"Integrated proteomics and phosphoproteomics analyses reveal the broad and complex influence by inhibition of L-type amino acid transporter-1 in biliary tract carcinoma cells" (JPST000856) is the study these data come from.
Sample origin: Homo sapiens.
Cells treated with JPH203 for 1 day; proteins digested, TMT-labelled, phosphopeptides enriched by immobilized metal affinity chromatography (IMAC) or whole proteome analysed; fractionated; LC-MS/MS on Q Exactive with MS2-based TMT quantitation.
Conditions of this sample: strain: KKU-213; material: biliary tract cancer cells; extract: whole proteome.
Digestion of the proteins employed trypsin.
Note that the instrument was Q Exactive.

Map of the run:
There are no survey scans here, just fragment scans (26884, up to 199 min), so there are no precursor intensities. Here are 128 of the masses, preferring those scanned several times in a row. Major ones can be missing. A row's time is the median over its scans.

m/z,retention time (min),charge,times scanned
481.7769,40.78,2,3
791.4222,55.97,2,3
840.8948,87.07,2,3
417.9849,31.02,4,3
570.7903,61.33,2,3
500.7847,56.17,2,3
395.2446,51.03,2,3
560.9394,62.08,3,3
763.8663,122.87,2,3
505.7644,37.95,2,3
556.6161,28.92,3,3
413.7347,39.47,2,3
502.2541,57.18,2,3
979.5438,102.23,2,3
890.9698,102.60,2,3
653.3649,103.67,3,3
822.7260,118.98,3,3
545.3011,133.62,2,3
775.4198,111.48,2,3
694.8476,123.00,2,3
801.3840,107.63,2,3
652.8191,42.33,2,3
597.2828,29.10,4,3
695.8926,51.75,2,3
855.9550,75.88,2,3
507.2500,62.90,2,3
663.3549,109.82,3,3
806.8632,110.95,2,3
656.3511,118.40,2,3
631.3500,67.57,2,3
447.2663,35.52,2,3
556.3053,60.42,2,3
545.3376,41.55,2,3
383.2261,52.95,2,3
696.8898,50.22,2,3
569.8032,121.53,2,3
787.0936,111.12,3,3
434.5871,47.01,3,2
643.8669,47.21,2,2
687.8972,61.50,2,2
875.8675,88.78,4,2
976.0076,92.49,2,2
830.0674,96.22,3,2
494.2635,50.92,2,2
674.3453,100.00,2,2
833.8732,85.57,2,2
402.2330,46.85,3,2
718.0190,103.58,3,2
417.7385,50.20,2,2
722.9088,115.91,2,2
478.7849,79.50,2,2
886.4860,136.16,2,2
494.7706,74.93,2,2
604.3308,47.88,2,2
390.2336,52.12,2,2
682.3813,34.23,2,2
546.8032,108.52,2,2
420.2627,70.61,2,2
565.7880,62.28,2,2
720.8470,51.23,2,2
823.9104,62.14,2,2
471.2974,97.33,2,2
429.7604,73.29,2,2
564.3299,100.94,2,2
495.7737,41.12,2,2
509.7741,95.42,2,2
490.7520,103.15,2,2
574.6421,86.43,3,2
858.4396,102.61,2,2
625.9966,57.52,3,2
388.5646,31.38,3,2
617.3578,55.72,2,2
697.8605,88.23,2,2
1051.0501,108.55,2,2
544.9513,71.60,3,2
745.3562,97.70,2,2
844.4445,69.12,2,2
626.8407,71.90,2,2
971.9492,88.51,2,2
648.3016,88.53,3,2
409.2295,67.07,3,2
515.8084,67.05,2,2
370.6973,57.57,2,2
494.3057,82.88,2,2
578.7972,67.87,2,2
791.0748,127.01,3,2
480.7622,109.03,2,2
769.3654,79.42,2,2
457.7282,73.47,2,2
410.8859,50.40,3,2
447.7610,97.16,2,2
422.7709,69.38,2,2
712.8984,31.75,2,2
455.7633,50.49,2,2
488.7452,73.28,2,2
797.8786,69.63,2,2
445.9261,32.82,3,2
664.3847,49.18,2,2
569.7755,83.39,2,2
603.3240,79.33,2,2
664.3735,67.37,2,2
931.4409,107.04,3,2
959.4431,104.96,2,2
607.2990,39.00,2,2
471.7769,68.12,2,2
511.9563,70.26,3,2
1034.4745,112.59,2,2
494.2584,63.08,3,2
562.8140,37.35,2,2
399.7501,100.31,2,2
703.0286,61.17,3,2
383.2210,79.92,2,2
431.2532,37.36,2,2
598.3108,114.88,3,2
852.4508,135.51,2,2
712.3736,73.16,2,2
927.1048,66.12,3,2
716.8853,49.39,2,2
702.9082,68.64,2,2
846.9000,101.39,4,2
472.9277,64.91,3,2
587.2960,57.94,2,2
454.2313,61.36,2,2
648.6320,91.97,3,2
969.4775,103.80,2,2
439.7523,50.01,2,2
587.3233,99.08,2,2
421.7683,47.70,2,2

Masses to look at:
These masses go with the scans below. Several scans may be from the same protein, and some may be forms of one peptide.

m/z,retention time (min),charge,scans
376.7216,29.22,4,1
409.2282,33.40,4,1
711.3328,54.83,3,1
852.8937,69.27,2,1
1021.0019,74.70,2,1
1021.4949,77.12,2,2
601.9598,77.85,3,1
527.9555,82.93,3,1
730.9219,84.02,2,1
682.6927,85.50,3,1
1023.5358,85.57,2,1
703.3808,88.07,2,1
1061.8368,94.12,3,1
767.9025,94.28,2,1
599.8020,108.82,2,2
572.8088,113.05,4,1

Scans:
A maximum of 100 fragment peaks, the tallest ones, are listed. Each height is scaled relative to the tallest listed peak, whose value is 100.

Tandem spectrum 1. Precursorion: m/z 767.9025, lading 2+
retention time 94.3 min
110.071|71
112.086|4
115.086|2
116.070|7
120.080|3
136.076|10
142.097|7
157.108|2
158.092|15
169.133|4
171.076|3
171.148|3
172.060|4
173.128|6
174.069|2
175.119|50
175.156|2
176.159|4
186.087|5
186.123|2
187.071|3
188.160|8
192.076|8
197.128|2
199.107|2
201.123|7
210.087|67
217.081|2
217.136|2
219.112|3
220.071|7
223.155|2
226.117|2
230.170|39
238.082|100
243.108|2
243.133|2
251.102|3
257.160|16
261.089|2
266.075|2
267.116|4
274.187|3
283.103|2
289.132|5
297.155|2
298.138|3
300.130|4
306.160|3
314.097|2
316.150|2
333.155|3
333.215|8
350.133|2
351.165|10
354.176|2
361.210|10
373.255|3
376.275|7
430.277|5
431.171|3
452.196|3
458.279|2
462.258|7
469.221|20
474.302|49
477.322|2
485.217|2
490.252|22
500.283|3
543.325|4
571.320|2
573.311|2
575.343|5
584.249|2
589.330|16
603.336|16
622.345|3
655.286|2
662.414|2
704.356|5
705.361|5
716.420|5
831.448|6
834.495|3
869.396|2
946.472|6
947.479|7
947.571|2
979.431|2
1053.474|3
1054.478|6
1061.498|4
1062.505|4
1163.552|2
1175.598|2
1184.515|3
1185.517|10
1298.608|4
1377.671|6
Suggested sequence: (+229.16)-MELIDDN(+0.98)TVVR
How sure: 99%
Annotated peaks:
112.086,imm. R-NH3
157.108,y_1-H2O
158.092,y_1-NH3
175.119,y_1
230.170,tag ion
257.160,y_2-NH3
274.187,y_2
298.138,N(+0.98)TV-H2O internal
316.150,N(+0.98)TV internal
333.215,a_1
361.210,b_1
373.255,y_3
462.258,a_2
474.302,y_4
490.252,b_2
571.320,y_5-H2O
575.343,a_3
589.330,y_5
603.336,b_3
704.356,y_6
716.420,b_4
831.448,b_5
946.472,b_6
1061.498,b_7
1062.505,b_7+i

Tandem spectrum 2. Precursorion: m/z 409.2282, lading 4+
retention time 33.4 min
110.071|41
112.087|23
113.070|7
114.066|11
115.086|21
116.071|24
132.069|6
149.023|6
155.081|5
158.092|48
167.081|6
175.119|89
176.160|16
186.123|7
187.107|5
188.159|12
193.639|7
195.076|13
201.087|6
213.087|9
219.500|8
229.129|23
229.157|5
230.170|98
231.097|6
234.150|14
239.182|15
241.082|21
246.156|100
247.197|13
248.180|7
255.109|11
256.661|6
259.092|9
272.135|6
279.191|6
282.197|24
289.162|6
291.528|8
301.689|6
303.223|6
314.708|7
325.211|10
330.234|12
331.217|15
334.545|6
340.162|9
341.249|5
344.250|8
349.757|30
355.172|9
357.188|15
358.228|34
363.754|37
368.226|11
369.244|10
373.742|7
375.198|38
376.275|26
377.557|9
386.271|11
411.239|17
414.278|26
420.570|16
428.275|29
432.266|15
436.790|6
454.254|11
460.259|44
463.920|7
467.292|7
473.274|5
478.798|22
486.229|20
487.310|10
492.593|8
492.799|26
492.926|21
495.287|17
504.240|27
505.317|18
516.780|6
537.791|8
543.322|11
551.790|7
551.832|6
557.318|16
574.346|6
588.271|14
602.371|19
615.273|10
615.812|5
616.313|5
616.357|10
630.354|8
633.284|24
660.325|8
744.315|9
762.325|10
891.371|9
Suggested sequence: (+229.16)-RK(+229.16)EEEEEAR
How sure: 99%
Annotated peaks:
112.087,imm. R-NH3
158.092,y_1-NH3
175.119,y_1
193.639,b_1(2+)
229.129,y_2-NH3
230.170,tag ion
246.156,y_2
291.528,b_3(3+)
334.545,b_4(3+)
357.188,y_3-H2O
363.754,b_2-NH3(2+)
375.198,y_3
377.557,b_5(3+)
386.271,b_1
420.570,b_6(3+)
428.275,b_3-NH3(2+)
436.790,b_3(2+)
486.229,y_4-H2O
492.799,b_4-NH3(2+)
504.240,y_4
557.318,b_5-NH3(2+)
615.273,y_5-H2O
615.812,y_8-H2O(2+)
616.313,y_8-H2O(2+)+i
630.354,b_6(2+)
633.284,y_5
744.315,y_6-H2O
762.325,y_6
891.371,y_7

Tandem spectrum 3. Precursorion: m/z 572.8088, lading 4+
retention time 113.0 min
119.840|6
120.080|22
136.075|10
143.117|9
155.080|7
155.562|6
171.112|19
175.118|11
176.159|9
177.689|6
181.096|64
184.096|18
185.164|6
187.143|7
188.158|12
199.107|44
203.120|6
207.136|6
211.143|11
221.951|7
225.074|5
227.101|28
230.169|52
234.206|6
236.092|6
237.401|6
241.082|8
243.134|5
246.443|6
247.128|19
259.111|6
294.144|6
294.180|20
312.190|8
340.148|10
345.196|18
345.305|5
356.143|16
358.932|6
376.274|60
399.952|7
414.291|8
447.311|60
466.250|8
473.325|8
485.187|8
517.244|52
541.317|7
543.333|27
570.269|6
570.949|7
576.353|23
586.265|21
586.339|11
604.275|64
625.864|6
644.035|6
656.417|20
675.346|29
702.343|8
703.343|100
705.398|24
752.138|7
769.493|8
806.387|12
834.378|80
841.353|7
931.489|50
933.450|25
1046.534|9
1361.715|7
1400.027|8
Suggested sequence: (+229.16)-DGDSVMVLPTIPEEEAK(+229.16)
How sure: 99%
Annotated peaks:
171.112,PT-CO internal
181.096,PT-H2O internal
199.107,PT internal
211.143,LP internal
227.101,PE internal
230.169,tag ion
294.180,LPT-H2O internal
312.190,LPT internal
345.196,b_1
356.143,PEE internal
376.274,y_1
447.311,y_2
466.250,y_6(2+)
485.187,PEEE internal
517.244,b_3
576.353,y_3
586.265,b_4-H2O
604.275,b_4
675.346,a_5
703.343,b_5
705.398,y_4
806.387,a_6
834.378,b_6
931.489,y_6
933.450,b_7
1046.534,b_8

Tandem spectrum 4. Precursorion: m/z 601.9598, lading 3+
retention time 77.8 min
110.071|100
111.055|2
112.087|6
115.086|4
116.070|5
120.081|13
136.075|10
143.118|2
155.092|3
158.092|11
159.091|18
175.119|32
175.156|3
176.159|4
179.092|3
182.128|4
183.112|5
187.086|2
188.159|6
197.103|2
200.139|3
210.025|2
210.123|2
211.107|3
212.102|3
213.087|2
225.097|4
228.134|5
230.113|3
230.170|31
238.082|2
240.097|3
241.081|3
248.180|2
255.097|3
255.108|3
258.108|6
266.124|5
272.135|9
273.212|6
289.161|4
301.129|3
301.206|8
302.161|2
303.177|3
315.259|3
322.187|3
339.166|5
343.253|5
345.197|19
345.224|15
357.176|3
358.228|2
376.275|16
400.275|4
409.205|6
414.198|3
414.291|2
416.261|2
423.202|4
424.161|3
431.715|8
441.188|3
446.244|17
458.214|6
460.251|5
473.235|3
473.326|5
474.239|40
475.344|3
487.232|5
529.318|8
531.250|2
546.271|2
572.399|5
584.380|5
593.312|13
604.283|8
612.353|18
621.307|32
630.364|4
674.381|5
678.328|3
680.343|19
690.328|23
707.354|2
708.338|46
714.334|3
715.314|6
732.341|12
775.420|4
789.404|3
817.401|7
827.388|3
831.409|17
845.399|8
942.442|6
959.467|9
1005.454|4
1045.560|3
Suggested sequence: (+229.16)-DEFSHQVQEWNR
How sure: 99%
Annotated peaks:
110.071,imm. H
112.087,imm. R-NH3
120.081,imm. F
158.092,y_1-NH3
159.091,imm. W
175.119,y_1
197.103,SH-CO internal
200.139,QV-CO internal
225.097,SH internal
228.134,QV internal
230.113,QE-CO internal
230.170,tag ion
240.097,QE-H2O internal
258.108,QE internal
266.124,HQ internal
272.135,y_2-NH3
289.161,y_2
301.129,WN internal
339.166,VQE-H2O internal
345.197,b_1
357.176,VQE internal
414.198,b_5-H2O(2+)
423.202,b_5(2+)
446.244,a_2
458.214,y_3-NH3
474.239,b_2
487.232,b_6(2+)
593.312,a_3
604.283,y_4
621.307,b_3
680.343,a_4
690.328,b_4-H2O
708.338,b_4
714.334,y_5-H2O
715.314,y_5-NH3
732.341,y_5
817.401,a_5
827.388,b_5-H2O
831.409,y_6
845.399,b_5
942.442,y_7-NH3
959.467,y_7

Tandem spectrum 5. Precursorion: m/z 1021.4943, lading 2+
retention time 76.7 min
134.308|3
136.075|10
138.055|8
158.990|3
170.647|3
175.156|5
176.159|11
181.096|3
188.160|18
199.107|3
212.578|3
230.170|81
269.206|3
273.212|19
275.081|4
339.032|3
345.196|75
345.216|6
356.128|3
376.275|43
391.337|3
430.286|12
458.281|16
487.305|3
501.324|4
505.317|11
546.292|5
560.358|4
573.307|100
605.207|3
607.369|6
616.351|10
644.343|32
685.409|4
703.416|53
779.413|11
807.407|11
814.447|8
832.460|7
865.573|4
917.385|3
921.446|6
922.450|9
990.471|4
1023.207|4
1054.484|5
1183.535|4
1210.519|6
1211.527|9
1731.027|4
Suggested sequence: (+229.16)-DIN(+0.98)AYNC(+57.02)EEPTEK(+229.16)
How sure: 99%
Annotated peaks:
136.075,imm. Y
181.096,PT-H2O internal
199.107,PT internal
230.170,tag ion
275.081,NC(+57.02) internal
345.196,b_1
376.275,y_1
430.286,a_2
458.281,b_2
487.305,y_2-H2O
505.317,y_2
573.307,b_3
616.351,a_4
644.343,b_4
685.409,y_4-H2O
703.416,y_4
779.413,a_5
807.407,b_5
814.447,y_5-H2O
832.460,y_5
921.446,b_6
1210.519,b_8

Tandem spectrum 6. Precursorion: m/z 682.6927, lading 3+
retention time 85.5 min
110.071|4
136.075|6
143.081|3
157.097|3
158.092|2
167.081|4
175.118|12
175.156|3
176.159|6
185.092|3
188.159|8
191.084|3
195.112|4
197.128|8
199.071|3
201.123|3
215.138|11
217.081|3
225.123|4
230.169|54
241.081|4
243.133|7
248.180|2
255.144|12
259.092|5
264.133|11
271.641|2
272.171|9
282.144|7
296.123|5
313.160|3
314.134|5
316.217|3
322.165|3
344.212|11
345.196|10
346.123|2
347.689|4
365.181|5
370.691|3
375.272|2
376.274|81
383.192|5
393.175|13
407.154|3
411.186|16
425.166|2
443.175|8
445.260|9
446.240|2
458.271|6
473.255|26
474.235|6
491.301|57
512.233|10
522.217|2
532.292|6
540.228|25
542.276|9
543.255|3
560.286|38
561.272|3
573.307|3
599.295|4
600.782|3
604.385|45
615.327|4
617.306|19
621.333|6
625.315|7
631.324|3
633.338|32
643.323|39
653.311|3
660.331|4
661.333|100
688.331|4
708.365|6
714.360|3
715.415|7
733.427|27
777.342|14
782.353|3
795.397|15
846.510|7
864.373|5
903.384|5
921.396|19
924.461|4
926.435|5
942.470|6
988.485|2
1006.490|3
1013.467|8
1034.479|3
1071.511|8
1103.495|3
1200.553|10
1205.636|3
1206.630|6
Suggested sequence: (+229.16)-NESTPPSEELELDK(+229.16)
How sure: 99%
Annotated peaks:
157.097,PS-CO internal
167.081,PS-H2O internal
185.092,PS internal
195.112,PP internal
199.071,ES-H2O internal
215.138,EL-CO internal
217.081,ES internal
225.123,EL-H2O internal
230.169,tag ion
241.081,EE-H2O internal
243.133,EL internal
259.092,EE internal
264.133,PPS-H2O internal
282.144,PPS internal
296.123,PSE-H2O internal
314.134,PSE internal
316.217,a_1
344.212,b_1
346.123,SEE internal
376.274,y_1
383.192,STPP internal
411.186,PPSE internal
443.175,PSEE internal
445.260,a_2
473.255,b_2
491.301,y_2
532.292,a_3
540.228,PPSEE internal
542.276,b_3-H2O
543.255,b_3-NH3
560.286,b_3
604.385,y_3
633.338,a_4
643.323,b_4-H2O
653.311,PPSEEL internal
661.333,b_4
715.415,y_4-H2O
733.427,y_4
846.510,y_5
924.461,b_7-H2O
942.470,b_7
1071.511,b_8
1200.553,b_9
Looks chimeric with: (+229.16)-DESTDSGLSMSSYSVPR (3+), giving y_1 175.118, y_2 272.171, y_4 458.271, b_2 474.235, b_3 561.272, y_5 621.333, y_6 708.365, b_5 777.342, y_7 795.397, b_6 864.373, b_7 921.396, y_8 926.435, y_9 1013.467, b_8 1034.479

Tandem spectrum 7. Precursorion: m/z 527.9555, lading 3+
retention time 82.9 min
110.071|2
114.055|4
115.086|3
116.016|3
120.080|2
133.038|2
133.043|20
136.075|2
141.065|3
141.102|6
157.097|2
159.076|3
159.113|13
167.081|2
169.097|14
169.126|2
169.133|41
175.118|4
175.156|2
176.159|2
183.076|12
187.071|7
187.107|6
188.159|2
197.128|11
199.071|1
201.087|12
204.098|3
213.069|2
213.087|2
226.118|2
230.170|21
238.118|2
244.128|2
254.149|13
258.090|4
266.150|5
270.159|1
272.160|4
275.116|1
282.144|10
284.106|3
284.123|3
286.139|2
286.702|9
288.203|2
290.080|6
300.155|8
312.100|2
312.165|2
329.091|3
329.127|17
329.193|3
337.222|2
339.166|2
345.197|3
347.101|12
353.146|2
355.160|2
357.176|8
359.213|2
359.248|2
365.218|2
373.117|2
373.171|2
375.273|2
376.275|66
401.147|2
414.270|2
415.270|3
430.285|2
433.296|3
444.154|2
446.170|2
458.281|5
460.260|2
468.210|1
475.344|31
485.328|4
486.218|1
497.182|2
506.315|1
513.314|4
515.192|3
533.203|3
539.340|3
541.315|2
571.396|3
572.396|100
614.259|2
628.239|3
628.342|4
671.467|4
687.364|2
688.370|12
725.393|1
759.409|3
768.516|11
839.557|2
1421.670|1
Suggested sequence: (+42.01)-ASVGEC(+57.02)PAPVPVK(+229.16)
How sure: 99%
Annotated peaks:
114.055,b_1
133.043,imm. C(cam)
141.102,PA-CO internal
157.097,VG internal
159.076,GE-CO internal
159.113,SV-CO internal
169.097,PA internal
169.133,PV-CO internal
183.076,b_2-H2O
187.071,GE internal
187.107,SV internal
197.128,PV internal
201.087,b_2
226.118,SVG-H2O internal
230.170,tag ion
244.128,SVG internal
258.090,C(+57.02)P internal
266.150,PAP internal
272.160,a_3
282.144,b_3-H2O
286.139,VGE internal
286.702,y_3(2+)
290.080,EC(+57.02) internal
300.155,b_3
329.091,GEC(+57.02)-H2O internal
329.127,C(+57.02)PA internal
339.166,b_4-H2O
347.101,GEC(+57.02) internal
357.176,b_4
359.248,y_1-NH3
365.218,PAPV internal
373.171,SVGE internal
376.275,y_1
444.154,GEC(+57.02)P internal
446.170,VGEC(+57.02) internal
468.210,b_5-H2O
475.344,y_2
486.218,b_5
572.396,y_3
628.239,b_6-H2O
671.467,y_4
768.516,y_5
839.557,y_6

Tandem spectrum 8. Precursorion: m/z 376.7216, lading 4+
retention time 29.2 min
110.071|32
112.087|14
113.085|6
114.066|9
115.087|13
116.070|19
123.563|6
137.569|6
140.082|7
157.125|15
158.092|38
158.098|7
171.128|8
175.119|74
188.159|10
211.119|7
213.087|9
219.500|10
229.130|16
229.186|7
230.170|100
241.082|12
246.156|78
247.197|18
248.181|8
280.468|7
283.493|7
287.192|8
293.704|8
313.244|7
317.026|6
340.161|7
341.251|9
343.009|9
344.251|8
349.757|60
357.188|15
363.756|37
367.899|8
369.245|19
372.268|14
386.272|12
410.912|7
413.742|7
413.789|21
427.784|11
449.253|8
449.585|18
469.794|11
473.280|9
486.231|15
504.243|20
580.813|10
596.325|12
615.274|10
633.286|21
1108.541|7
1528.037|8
Suggested sequence: (+229.16)-RK(+229.16)QEEEAR
How sure: 98%
Annotated peaks:
112.087,imm. R-NH3
158.092,y_1-NH3
175.119,y_1
229.130,y_2-NH3
230.170,tag ion
246.156,y_2
357.188,y_3-H2O
363.756,b_2-NH3(2+)
372.268,b_2(2+)
386.272,b_1
427.784,b_3-NH3(2+)
486.231,y_4-H2O
504.243,y_4
615.274,y_5-H2O
633.286,y_5

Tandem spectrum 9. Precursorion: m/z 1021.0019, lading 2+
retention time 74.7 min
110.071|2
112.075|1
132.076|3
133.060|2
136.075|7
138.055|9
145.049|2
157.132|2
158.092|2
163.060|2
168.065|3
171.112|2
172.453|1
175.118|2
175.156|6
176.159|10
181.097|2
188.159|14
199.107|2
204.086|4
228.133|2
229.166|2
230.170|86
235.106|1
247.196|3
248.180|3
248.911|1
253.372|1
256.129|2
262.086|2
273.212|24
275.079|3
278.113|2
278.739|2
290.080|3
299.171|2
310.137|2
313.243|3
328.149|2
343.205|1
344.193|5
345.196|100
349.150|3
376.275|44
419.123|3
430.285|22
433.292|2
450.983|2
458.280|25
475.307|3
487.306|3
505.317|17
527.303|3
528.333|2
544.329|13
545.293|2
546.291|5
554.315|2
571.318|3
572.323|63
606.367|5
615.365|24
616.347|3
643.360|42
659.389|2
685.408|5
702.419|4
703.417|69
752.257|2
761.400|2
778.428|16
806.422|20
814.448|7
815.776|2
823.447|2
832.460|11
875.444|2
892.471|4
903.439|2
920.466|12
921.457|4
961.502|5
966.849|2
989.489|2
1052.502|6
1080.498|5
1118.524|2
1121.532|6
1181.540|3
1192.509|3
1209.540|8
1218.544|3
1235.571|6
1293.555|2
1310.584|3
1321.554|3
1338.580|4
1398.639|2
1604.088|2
Relative to scan 5, this peptide measures about 0.98 Da lighter. Recurring here: that scan's b_1, b_2, y_1, y_2, y_4 and y_5. Moved by the same mass: scan 5's b_3 to 572.323, b_4 to 643.360, b_5 to 806.422, b_6 to 920.466, b_8 to 1209.540.
Suggested sequence: (+229.16)-DINAYNC(+57.02)EEPTEK(+229.16)
How sure: 99%
Annotated peaks:
136.075,imm. Y
171.112,PT-CO internal
181.097,PT-H2O internal
199.107,PT internal
228.133,IN internal
230.170,tag ion
235.106,AY internal
262.086,C(+57.02)E-CO internal
275.079,NC(+57.02) internal
278.113,YN internal
290.080,C(+57.02)E internal
299.171,INA internal
310.137,EPT-H2O internal
328.149,EPT internal
345.196,b_1
349.150,NAY internal
376.275,y_1
419.123,C(+57.02)EE internal
430.285,a_2
458.280,b_2
487.306,y_2-H2O
505.317,y_2
544.329,a_3
554.315,b_3-H2O
572.323,b_3
606.367,y_3
615.365,a_4
643.360,b_4
685.408,y_4-H2O
703.417,y_4
778.428,a_5
806.422,b_5
814.448,y_5-H2O
832.460,y_5
892.471,a_6
903.439,b_6-NH3
920.466,b_6
961.502,y_6
1052.502,a_7
1080.498,b_7
1121.532,y_7
1181.540,a_8
1192.509,b_8-NH3
1209.540,b_8
1218.544,y_8-NH3
1235.571,y_8
1310.584,a_9
1321.554,b_9-NH3
1338.580,b_9
1398.639,y_9

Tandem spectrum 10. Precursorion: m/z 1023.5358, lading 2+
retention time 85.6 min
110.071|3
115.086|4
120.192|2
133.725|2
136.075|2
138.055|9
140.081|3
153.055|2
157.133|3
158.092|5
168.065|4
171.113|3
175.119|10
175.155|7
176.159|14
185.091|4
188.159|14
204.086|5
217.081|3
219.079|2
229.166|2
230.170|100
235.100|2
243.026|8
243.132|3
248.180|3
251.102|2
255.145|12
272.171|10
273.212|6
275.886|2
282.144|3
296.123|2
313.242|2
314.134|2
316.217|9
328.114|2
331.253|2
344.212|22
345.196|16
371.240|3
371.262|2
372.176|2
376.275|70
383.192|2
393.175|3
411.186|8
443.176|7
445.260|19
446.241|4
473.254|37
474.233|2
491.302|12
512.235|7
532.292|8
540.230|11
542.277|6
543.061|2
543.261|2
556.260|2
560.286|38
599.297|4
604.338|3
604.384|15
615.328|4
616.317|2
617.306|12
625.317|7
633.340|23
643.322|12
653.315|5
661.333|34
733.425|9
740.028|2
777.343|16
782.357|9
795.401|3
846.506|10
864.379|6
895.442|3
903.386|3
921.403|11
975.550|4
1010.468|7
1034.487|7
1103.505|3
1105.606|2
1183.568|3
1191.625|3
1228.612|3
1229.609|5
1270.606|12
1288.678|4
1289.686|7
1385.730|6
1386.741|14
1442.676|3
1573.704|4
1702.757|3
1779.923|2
The same neutral mass as scan 6, at another charge and at about the same time. Recurring here: scan 6's b_2, b_3, b_4, y_1, y_2, y_3, y_4 and y_5.
Suggested sequence: (+229.16)-NESTPPSEELELDK(+229.16)
How sure: 99%
Annotated peaks:
230.170,tag ion
282.144,PPS internal
296.123,PSE-H2O internal
314.134,PSE internal
316.217,a_1
344.212,b_1
372.176,EEL internal
376.275,y_1
383.192,STPP internal
411.186,PPSE internal
443.176,PSEE internal
445.260,a_2
473.254,b_2
491.302,y_2
532.292,a_3
540.230,PPSEE internal
542.277,b_3-H2O
543.261,b_3-NH3
556.260,PSEEL internal
560.286,b_3
604.384,y_3
633.340,a_4
643.322,b_4-H2O
653.315,PPSEEL internal
661.333,b_4
733.425,y_4
846.506,y_5
975.550,y_6
1191.625,y_8
1288.678,y_9
1385.730,y_10
1442.676,b_11

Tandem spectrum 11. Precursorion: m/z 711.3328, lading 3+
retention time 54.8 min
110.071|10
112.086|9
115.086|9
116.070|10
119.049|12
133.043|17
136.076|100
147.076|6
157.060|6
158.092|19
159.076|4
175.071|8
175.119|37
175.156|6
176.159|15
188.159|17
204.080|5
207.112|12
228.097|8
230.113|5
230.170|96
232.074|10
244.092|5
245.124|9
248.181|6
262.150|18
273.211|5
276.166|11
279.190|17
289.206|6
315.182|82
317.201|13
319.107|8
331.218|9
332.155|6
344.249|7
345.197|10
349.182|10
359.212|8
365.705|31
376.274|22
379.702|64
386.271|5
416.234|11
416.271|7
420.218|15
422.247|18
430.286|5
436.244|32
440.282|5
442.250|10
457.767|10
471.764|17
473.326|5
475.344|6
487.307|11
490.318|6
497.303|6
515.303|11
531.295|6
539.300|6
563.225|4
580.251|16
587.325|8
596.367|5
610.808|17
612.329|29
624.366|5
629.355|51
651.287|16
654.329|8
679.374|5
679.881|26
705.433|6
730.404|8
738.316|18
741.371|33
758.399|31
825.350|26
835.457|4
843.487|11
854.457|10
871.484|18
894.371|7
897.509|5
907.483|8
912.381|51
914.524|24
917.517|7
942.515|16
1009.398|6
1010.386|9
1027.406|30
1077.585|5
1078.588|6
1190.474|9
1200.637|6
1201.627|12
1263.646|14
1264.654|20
Suggested sequence: (+229.16)-RAGDELAYN(+0.98)SSSAC(+57.02)ASSR
How sure: 99%
Annotated peaks:
112.086,imm. R-NH3
133.043,imm. C(cam)
136.076,imm. Y
147.076,SS-CO internal
157.060,SS-H2O internal
158.092,y_1-NH3
159.076,SA internal
175.071,SS internal
175.119,y_1
204.080,AC(+57.02)-CO internal
230.170,tag ion
232.074,AC(+57.02) internal
244.092,AGD internal
245.124,y_2-NH3
262.150,y_2
315.182,b_4(2+)
319.107,SAC(+57.02) internal
332.155,y_3-NH3
349.182,y_3
379.702,b_5(2+)
386.271,b_1
420.218,y_4
436.244,b_6(2+)
440.282,b_2-NH3
471.764,b_7(2+)
497.303,b_3-NH3
563.225,y_5-NH3
580.251,y_5
610.808,b_9(2+)
612.329,b_4-NH3
629.355,b_4
651.287,y_6
654.329,b_10(2+)
730.404,a_5
738.316,y_7
758.399,b_5
825.350,y_8
843.487,a_6
854.457,b_6-NH3
871.484,b_6
894.371,y_9-H2O
912.381,y_9
914.524,a_7
942.515,b_7
1009.398,y_10-H2O
1010.386,y_10-NH3
1027.406,y_10
1190.474,y_11

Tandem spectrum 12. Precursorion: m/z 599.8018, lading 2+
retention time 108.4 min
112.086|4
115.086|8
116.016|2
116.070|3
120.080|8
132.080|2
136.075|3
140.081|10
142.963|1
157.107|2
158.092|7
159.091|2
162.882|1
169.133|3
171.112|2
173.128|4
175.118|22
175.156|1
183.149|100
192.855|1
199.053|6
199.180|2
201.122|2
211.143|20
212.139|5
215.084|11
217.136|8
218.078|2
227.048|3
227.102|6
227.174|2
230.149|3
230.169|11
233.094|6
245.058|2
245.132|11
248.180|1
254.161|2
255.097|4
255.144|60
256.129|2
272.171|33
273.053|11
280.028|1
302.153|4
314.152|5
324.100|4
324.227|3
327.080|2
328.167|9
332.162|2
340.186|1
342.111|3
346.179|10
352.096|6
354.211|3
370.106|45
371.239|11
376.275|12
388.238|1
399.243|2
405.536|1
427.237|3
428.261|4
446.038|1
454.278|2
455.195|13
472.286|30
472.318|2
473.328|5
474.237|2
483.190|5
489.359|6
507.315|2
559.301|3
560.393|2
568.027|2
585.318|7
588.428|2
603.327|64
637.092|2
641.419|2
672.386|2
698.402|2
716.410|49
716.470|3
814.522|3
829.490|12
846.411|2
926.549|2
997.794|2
Suggested sequence: no confident match

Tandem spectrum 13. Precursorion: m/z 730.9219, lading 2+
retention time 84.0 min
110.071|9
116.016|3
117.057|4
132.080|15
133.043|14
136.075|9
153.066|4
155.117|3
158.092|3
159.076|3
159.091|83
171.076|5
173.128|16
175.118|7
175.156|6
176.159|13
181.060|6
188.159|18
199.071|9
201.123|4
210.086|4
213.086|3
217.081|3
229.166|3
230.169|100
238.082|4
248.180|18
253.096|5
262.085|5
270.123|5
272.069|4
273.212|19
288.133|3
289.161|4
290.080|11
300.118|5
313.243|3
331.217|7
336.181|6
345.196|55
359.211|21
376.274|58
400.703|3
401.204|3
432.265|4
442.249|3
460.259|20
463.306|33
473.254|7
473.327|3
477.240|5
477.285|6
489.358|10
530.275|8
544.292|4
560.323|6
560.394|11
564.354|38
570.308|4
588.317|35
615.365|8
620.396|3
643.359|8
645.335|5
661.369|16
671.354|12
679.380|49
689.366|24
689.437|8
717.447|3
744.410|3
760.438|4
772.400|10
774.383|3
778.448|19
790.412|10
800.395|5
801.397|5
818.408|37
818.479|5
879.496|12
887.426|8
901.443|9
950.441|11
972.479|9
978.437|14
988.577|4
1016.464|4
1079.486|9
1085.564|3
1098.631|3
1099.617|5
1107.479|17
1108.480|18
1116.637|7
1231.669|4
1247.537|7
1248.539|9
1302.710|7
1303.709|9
Suggested sequence: (+229.16)-N(+0.98)QGIEEALK(+229.16)
How sure: 99%
Annotated peaks:
230.169,tag ion
345.196,b_1
376.274,y_1
473.254,b_2
489.358,y_2
530.275,b_3
560.394,y_3
615.365,a_4
643.359,b_4
689.437,y_4
744.410,a_5
772.400,b_5
818.479,y_5
901.443,b_6
972.479,b_7
988.577,y_7
1085.564,b_8
1098.631,y_8-H2O
1099.617,y_8-NH3
1116.637,y_8

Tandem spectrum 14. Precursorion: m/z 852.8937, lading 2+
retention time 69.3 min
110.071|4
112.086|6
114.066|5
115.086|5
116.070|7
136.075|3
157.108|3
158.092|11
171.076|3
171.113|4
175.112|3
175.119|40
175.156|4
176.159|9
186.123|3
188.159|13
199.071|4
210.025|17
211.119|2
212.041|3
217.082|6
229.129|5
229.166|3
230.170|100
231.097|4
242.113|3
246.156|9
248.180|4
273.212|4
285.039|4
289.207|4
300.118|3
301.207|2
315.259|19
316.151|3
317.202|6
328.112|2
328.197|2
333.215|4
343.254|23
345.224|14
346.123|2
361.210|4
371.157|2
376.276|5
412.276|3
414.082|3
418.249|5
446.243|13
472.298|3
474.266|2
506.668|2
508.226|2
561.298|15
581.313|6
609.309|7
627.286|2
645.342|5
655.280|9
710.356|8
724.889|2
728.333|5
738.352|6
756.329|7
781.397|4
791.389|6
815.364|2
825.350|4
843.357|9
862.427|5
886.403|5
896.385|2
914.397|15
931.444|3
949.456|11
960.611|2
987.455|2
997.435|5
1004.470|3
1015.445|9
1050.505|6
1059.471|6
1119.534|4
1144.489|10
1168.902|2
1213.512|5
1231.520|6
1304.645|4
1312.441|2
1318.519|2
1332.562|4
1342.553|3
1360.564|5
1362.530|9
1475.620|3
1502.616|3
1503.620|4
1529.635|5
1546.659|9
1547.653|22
Suggested sequence: (+229.16)-DFTPVC(+57.02)TT(+79.97)ELGR
How sure: 80%
Other contenders: (+229.16)-DFTPVC(+57.02)T(+79.97)TELGR, 10%
The doubt is over which residue is modified.
Annotated peaks, assuming the first:
112.086,imm. R-NH3
157.108,y_1-H2O
158.092,y_1-NH3
175.119,y_1
230.170,tag ion
317.202,a_1
328.197,y_3-NH3
345.224,y_3
474.266,y_4
508.226,y_8(2+)
655.280,y_5
756.329,y_6
931.444,b_6-H2O
949.456,b_6
1050.505,b_7
1213.512,y_10
1231.520,b_8
1342.553,b_9-H2O
1360.564,b_9

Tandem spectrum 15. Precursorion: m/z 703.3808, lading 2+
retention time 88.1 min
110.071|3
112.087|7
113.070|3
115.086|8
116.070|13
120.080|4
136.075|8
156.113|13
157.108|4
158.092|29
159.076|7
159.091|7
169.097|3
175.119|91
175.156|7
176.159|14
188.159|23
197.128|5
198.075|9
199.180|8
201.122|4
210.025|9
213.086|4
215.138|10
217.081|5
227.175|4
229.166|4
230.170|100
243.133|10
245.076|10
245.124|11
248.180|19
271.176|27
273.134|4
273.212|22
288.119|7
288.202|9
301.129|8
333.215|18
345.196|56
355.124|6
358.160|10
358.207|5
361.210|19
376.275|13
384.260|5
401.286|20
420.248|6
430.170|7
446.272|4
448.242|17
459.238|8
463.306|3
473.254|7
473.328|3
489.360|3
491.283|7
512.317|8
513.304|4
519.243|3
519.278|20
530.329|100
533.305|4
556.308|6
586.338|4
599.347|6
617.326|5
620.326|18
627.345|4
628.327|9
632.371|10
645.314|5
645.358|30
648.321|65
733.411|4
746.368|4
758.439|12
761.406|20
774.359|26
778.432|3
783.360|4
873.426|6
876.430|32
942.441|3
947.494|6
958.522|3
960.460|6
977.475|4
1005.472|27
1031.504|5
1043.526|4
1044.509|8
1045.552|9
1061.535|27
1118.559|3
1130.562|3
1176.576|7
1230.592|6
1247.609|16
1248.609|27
Suggested sequence: (+229.16)-MSAEIN(+0.98)EIIR
How sure: 99%
Annotated peaks:
112.087,imm. R-NH3
157.108,y_1-H2O
158.092,y_1-NH3
159.076,SA internal
175.119,y_1
199.180,II-CO internal
215.138,EI-CO internal
217.081,N(+0.98)E-CO internal
227.175,II internal
230.170,tag ion
243.133,EI internal
245.076,N(+0.98)E internal
271.176,y_2-NH3
288.119,SAE internal
288.202,y_2
333.215,a_1
358.160,EIN(+0.98) internal
361.210,b_1
384.260,y_3-NH3
401.286,y_3
420.248,a_2
448.242,b_2
491.283,a_3
512.317,y_4-H2O
513.304,y_4-NH3
519.278,b_3
530.329,y_4
620.326,a_4
627.345,y_5-H2O
628.327,y_5-NH3
645.358,y_5
648.321,b_4
733.411,a_5
758.439,y_6
761.406,b_5
876.430,b_6
958.522,y_8
977.475,a_7
1005.472,b_7
1045.552,y_9
1118.559,b_8

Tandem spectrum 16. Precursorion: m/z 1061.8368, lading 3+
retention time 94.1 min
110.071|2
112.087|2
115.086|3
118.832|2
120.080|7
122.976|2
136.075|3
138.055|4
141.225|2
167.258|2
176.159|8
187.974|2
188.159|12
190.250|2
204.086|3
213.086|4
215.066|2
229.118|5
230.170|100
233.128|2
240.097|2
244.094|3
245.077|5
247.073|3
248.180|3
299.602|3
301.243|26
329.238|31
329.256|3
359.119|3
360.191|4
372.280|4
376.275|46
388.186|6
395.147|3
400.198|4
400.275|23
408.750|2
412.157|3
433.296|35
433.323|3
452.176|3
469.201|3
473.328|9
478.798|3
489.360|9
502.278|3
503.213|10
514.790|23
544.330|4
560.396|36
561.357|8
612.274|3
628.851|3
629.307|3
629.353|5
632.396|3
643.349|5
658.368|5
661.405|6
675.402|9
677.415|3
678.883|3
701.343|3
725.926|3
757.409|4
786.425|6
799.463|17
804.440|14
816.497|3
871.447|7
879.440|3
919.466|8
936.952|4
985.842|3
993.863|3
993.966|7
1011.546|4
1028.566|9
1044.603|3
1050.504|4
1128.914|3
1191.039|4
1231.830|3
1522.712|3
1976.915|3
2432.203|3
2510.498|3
Suggested sequence: (+229.16)-VAPYRPDQQVEEDDDFMDENQGK(+229.16)
How sure: 99%
Annotated peaks:
112.087,imm. R-NH3
120.080,imm. F
136.075,imm. Y
213.086,PD internal
229.118,VE internal
230.170,tag ion
244.094,DQ internal
245.077,ED internal
247.073,MD internal
301.243,a_1
329.238,b_1
359.119,DEN internal
372.280,a_2
376.275,y_1
400.275,b_2
408.750,b_5(2+)
433.296,y_2
469.201,PDQQ internal
514.790,b_7(2+)
544.330,y_3-NH3
561.357,y_3
629.307,PYRPD internal
658.368,y_4-NH3
675.402,y_4
786.425,y_5-H2O
799.463,b_5-NH3
804.440,y_5
816.497,b_5
919.466,y_6
993.966,b_15(2+)
1011.546,b_7-NH3
1028.566,b_7
1050.504,y_7

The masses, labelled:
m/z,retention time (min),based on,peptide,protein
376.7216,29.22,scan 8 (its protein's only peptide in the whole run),(+229.16)-RK(+229.16)QEEEAR,INCENP (or a close relative) (rests on one peptide)
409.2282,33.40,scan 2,(+229.16)-RK(+229.16)EEEEEAR,ESPN
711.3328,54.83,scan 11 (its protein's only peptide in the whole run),(+229.16)-RAGDELAYN(+0.98)SSSAC(+57.02)ASSR,CACUL1 (rests on one peptide)
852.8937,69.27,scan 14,(+229.16)-DFTPVC(+57.02)TT(+79.97)ELGR (site uncertain),PRDX6
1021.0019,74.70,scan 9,(+229.16)-DINAYNC(+57.02)EEPTEK(+229.16),PRDX6
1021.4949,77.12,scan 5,(+229.16)-DIN(+0.98)AYNC(+57.02)EEPTEK(+229.16),PRDX6
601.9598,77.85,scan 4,(+229.16)-DEFSHQVQEWNR,SUPT6H
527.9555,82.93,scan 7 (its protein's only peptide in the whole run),(+42.01)-ASVGEC(+57.02)PAPVPVK(+229.16),ATP5MF (rests on one peptide)
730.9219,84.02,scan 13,(+229.16)-N(+0.98)QGIEEALK(+229.16),VCL
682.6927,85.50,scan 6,(+229.16)-NESTPPSEELELDK(+229.16),TRMT10C
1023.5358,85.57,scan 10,(+229.16)-NESTPPSEELELDK(+229.16),TRMT10C
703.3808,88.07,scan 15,(+229.16)-MSAEIN(+0.98)EIIR,VCL
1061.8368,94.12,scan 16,(+229.16)-VAPYRPDQQVEEDDDFMDENQGK(+229.16),SUPT6H
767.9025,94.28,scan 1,(+229.16)-MELIDDN(+0.98)TVVR,ESRP1
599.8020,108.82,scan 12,no label,-
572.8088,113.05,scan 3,(+229.16)-DGDSVMVLPTIPEEEAK(+229.16),PRDX6

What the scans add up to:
- Scans 3, 5, 9 and 14: 3 peptides of Peroxiredoxin-6 (PRDX6, P30041). These scans cover residues 42-53, 85-97 and 183-199 of its 224 residues.
- Scans 4 and 16: 2 peptides of Transcription elongation factor SPT6 (SUPT6H, Q7KZ85). These scans cover residues 696-707 and 755-777 of its 1726 residues.
- Scans 13 and 15: 2 peptides of Vinculin (VCL, P18206). These scans cover residues 220-228 and 237-246 of its 1134 residues.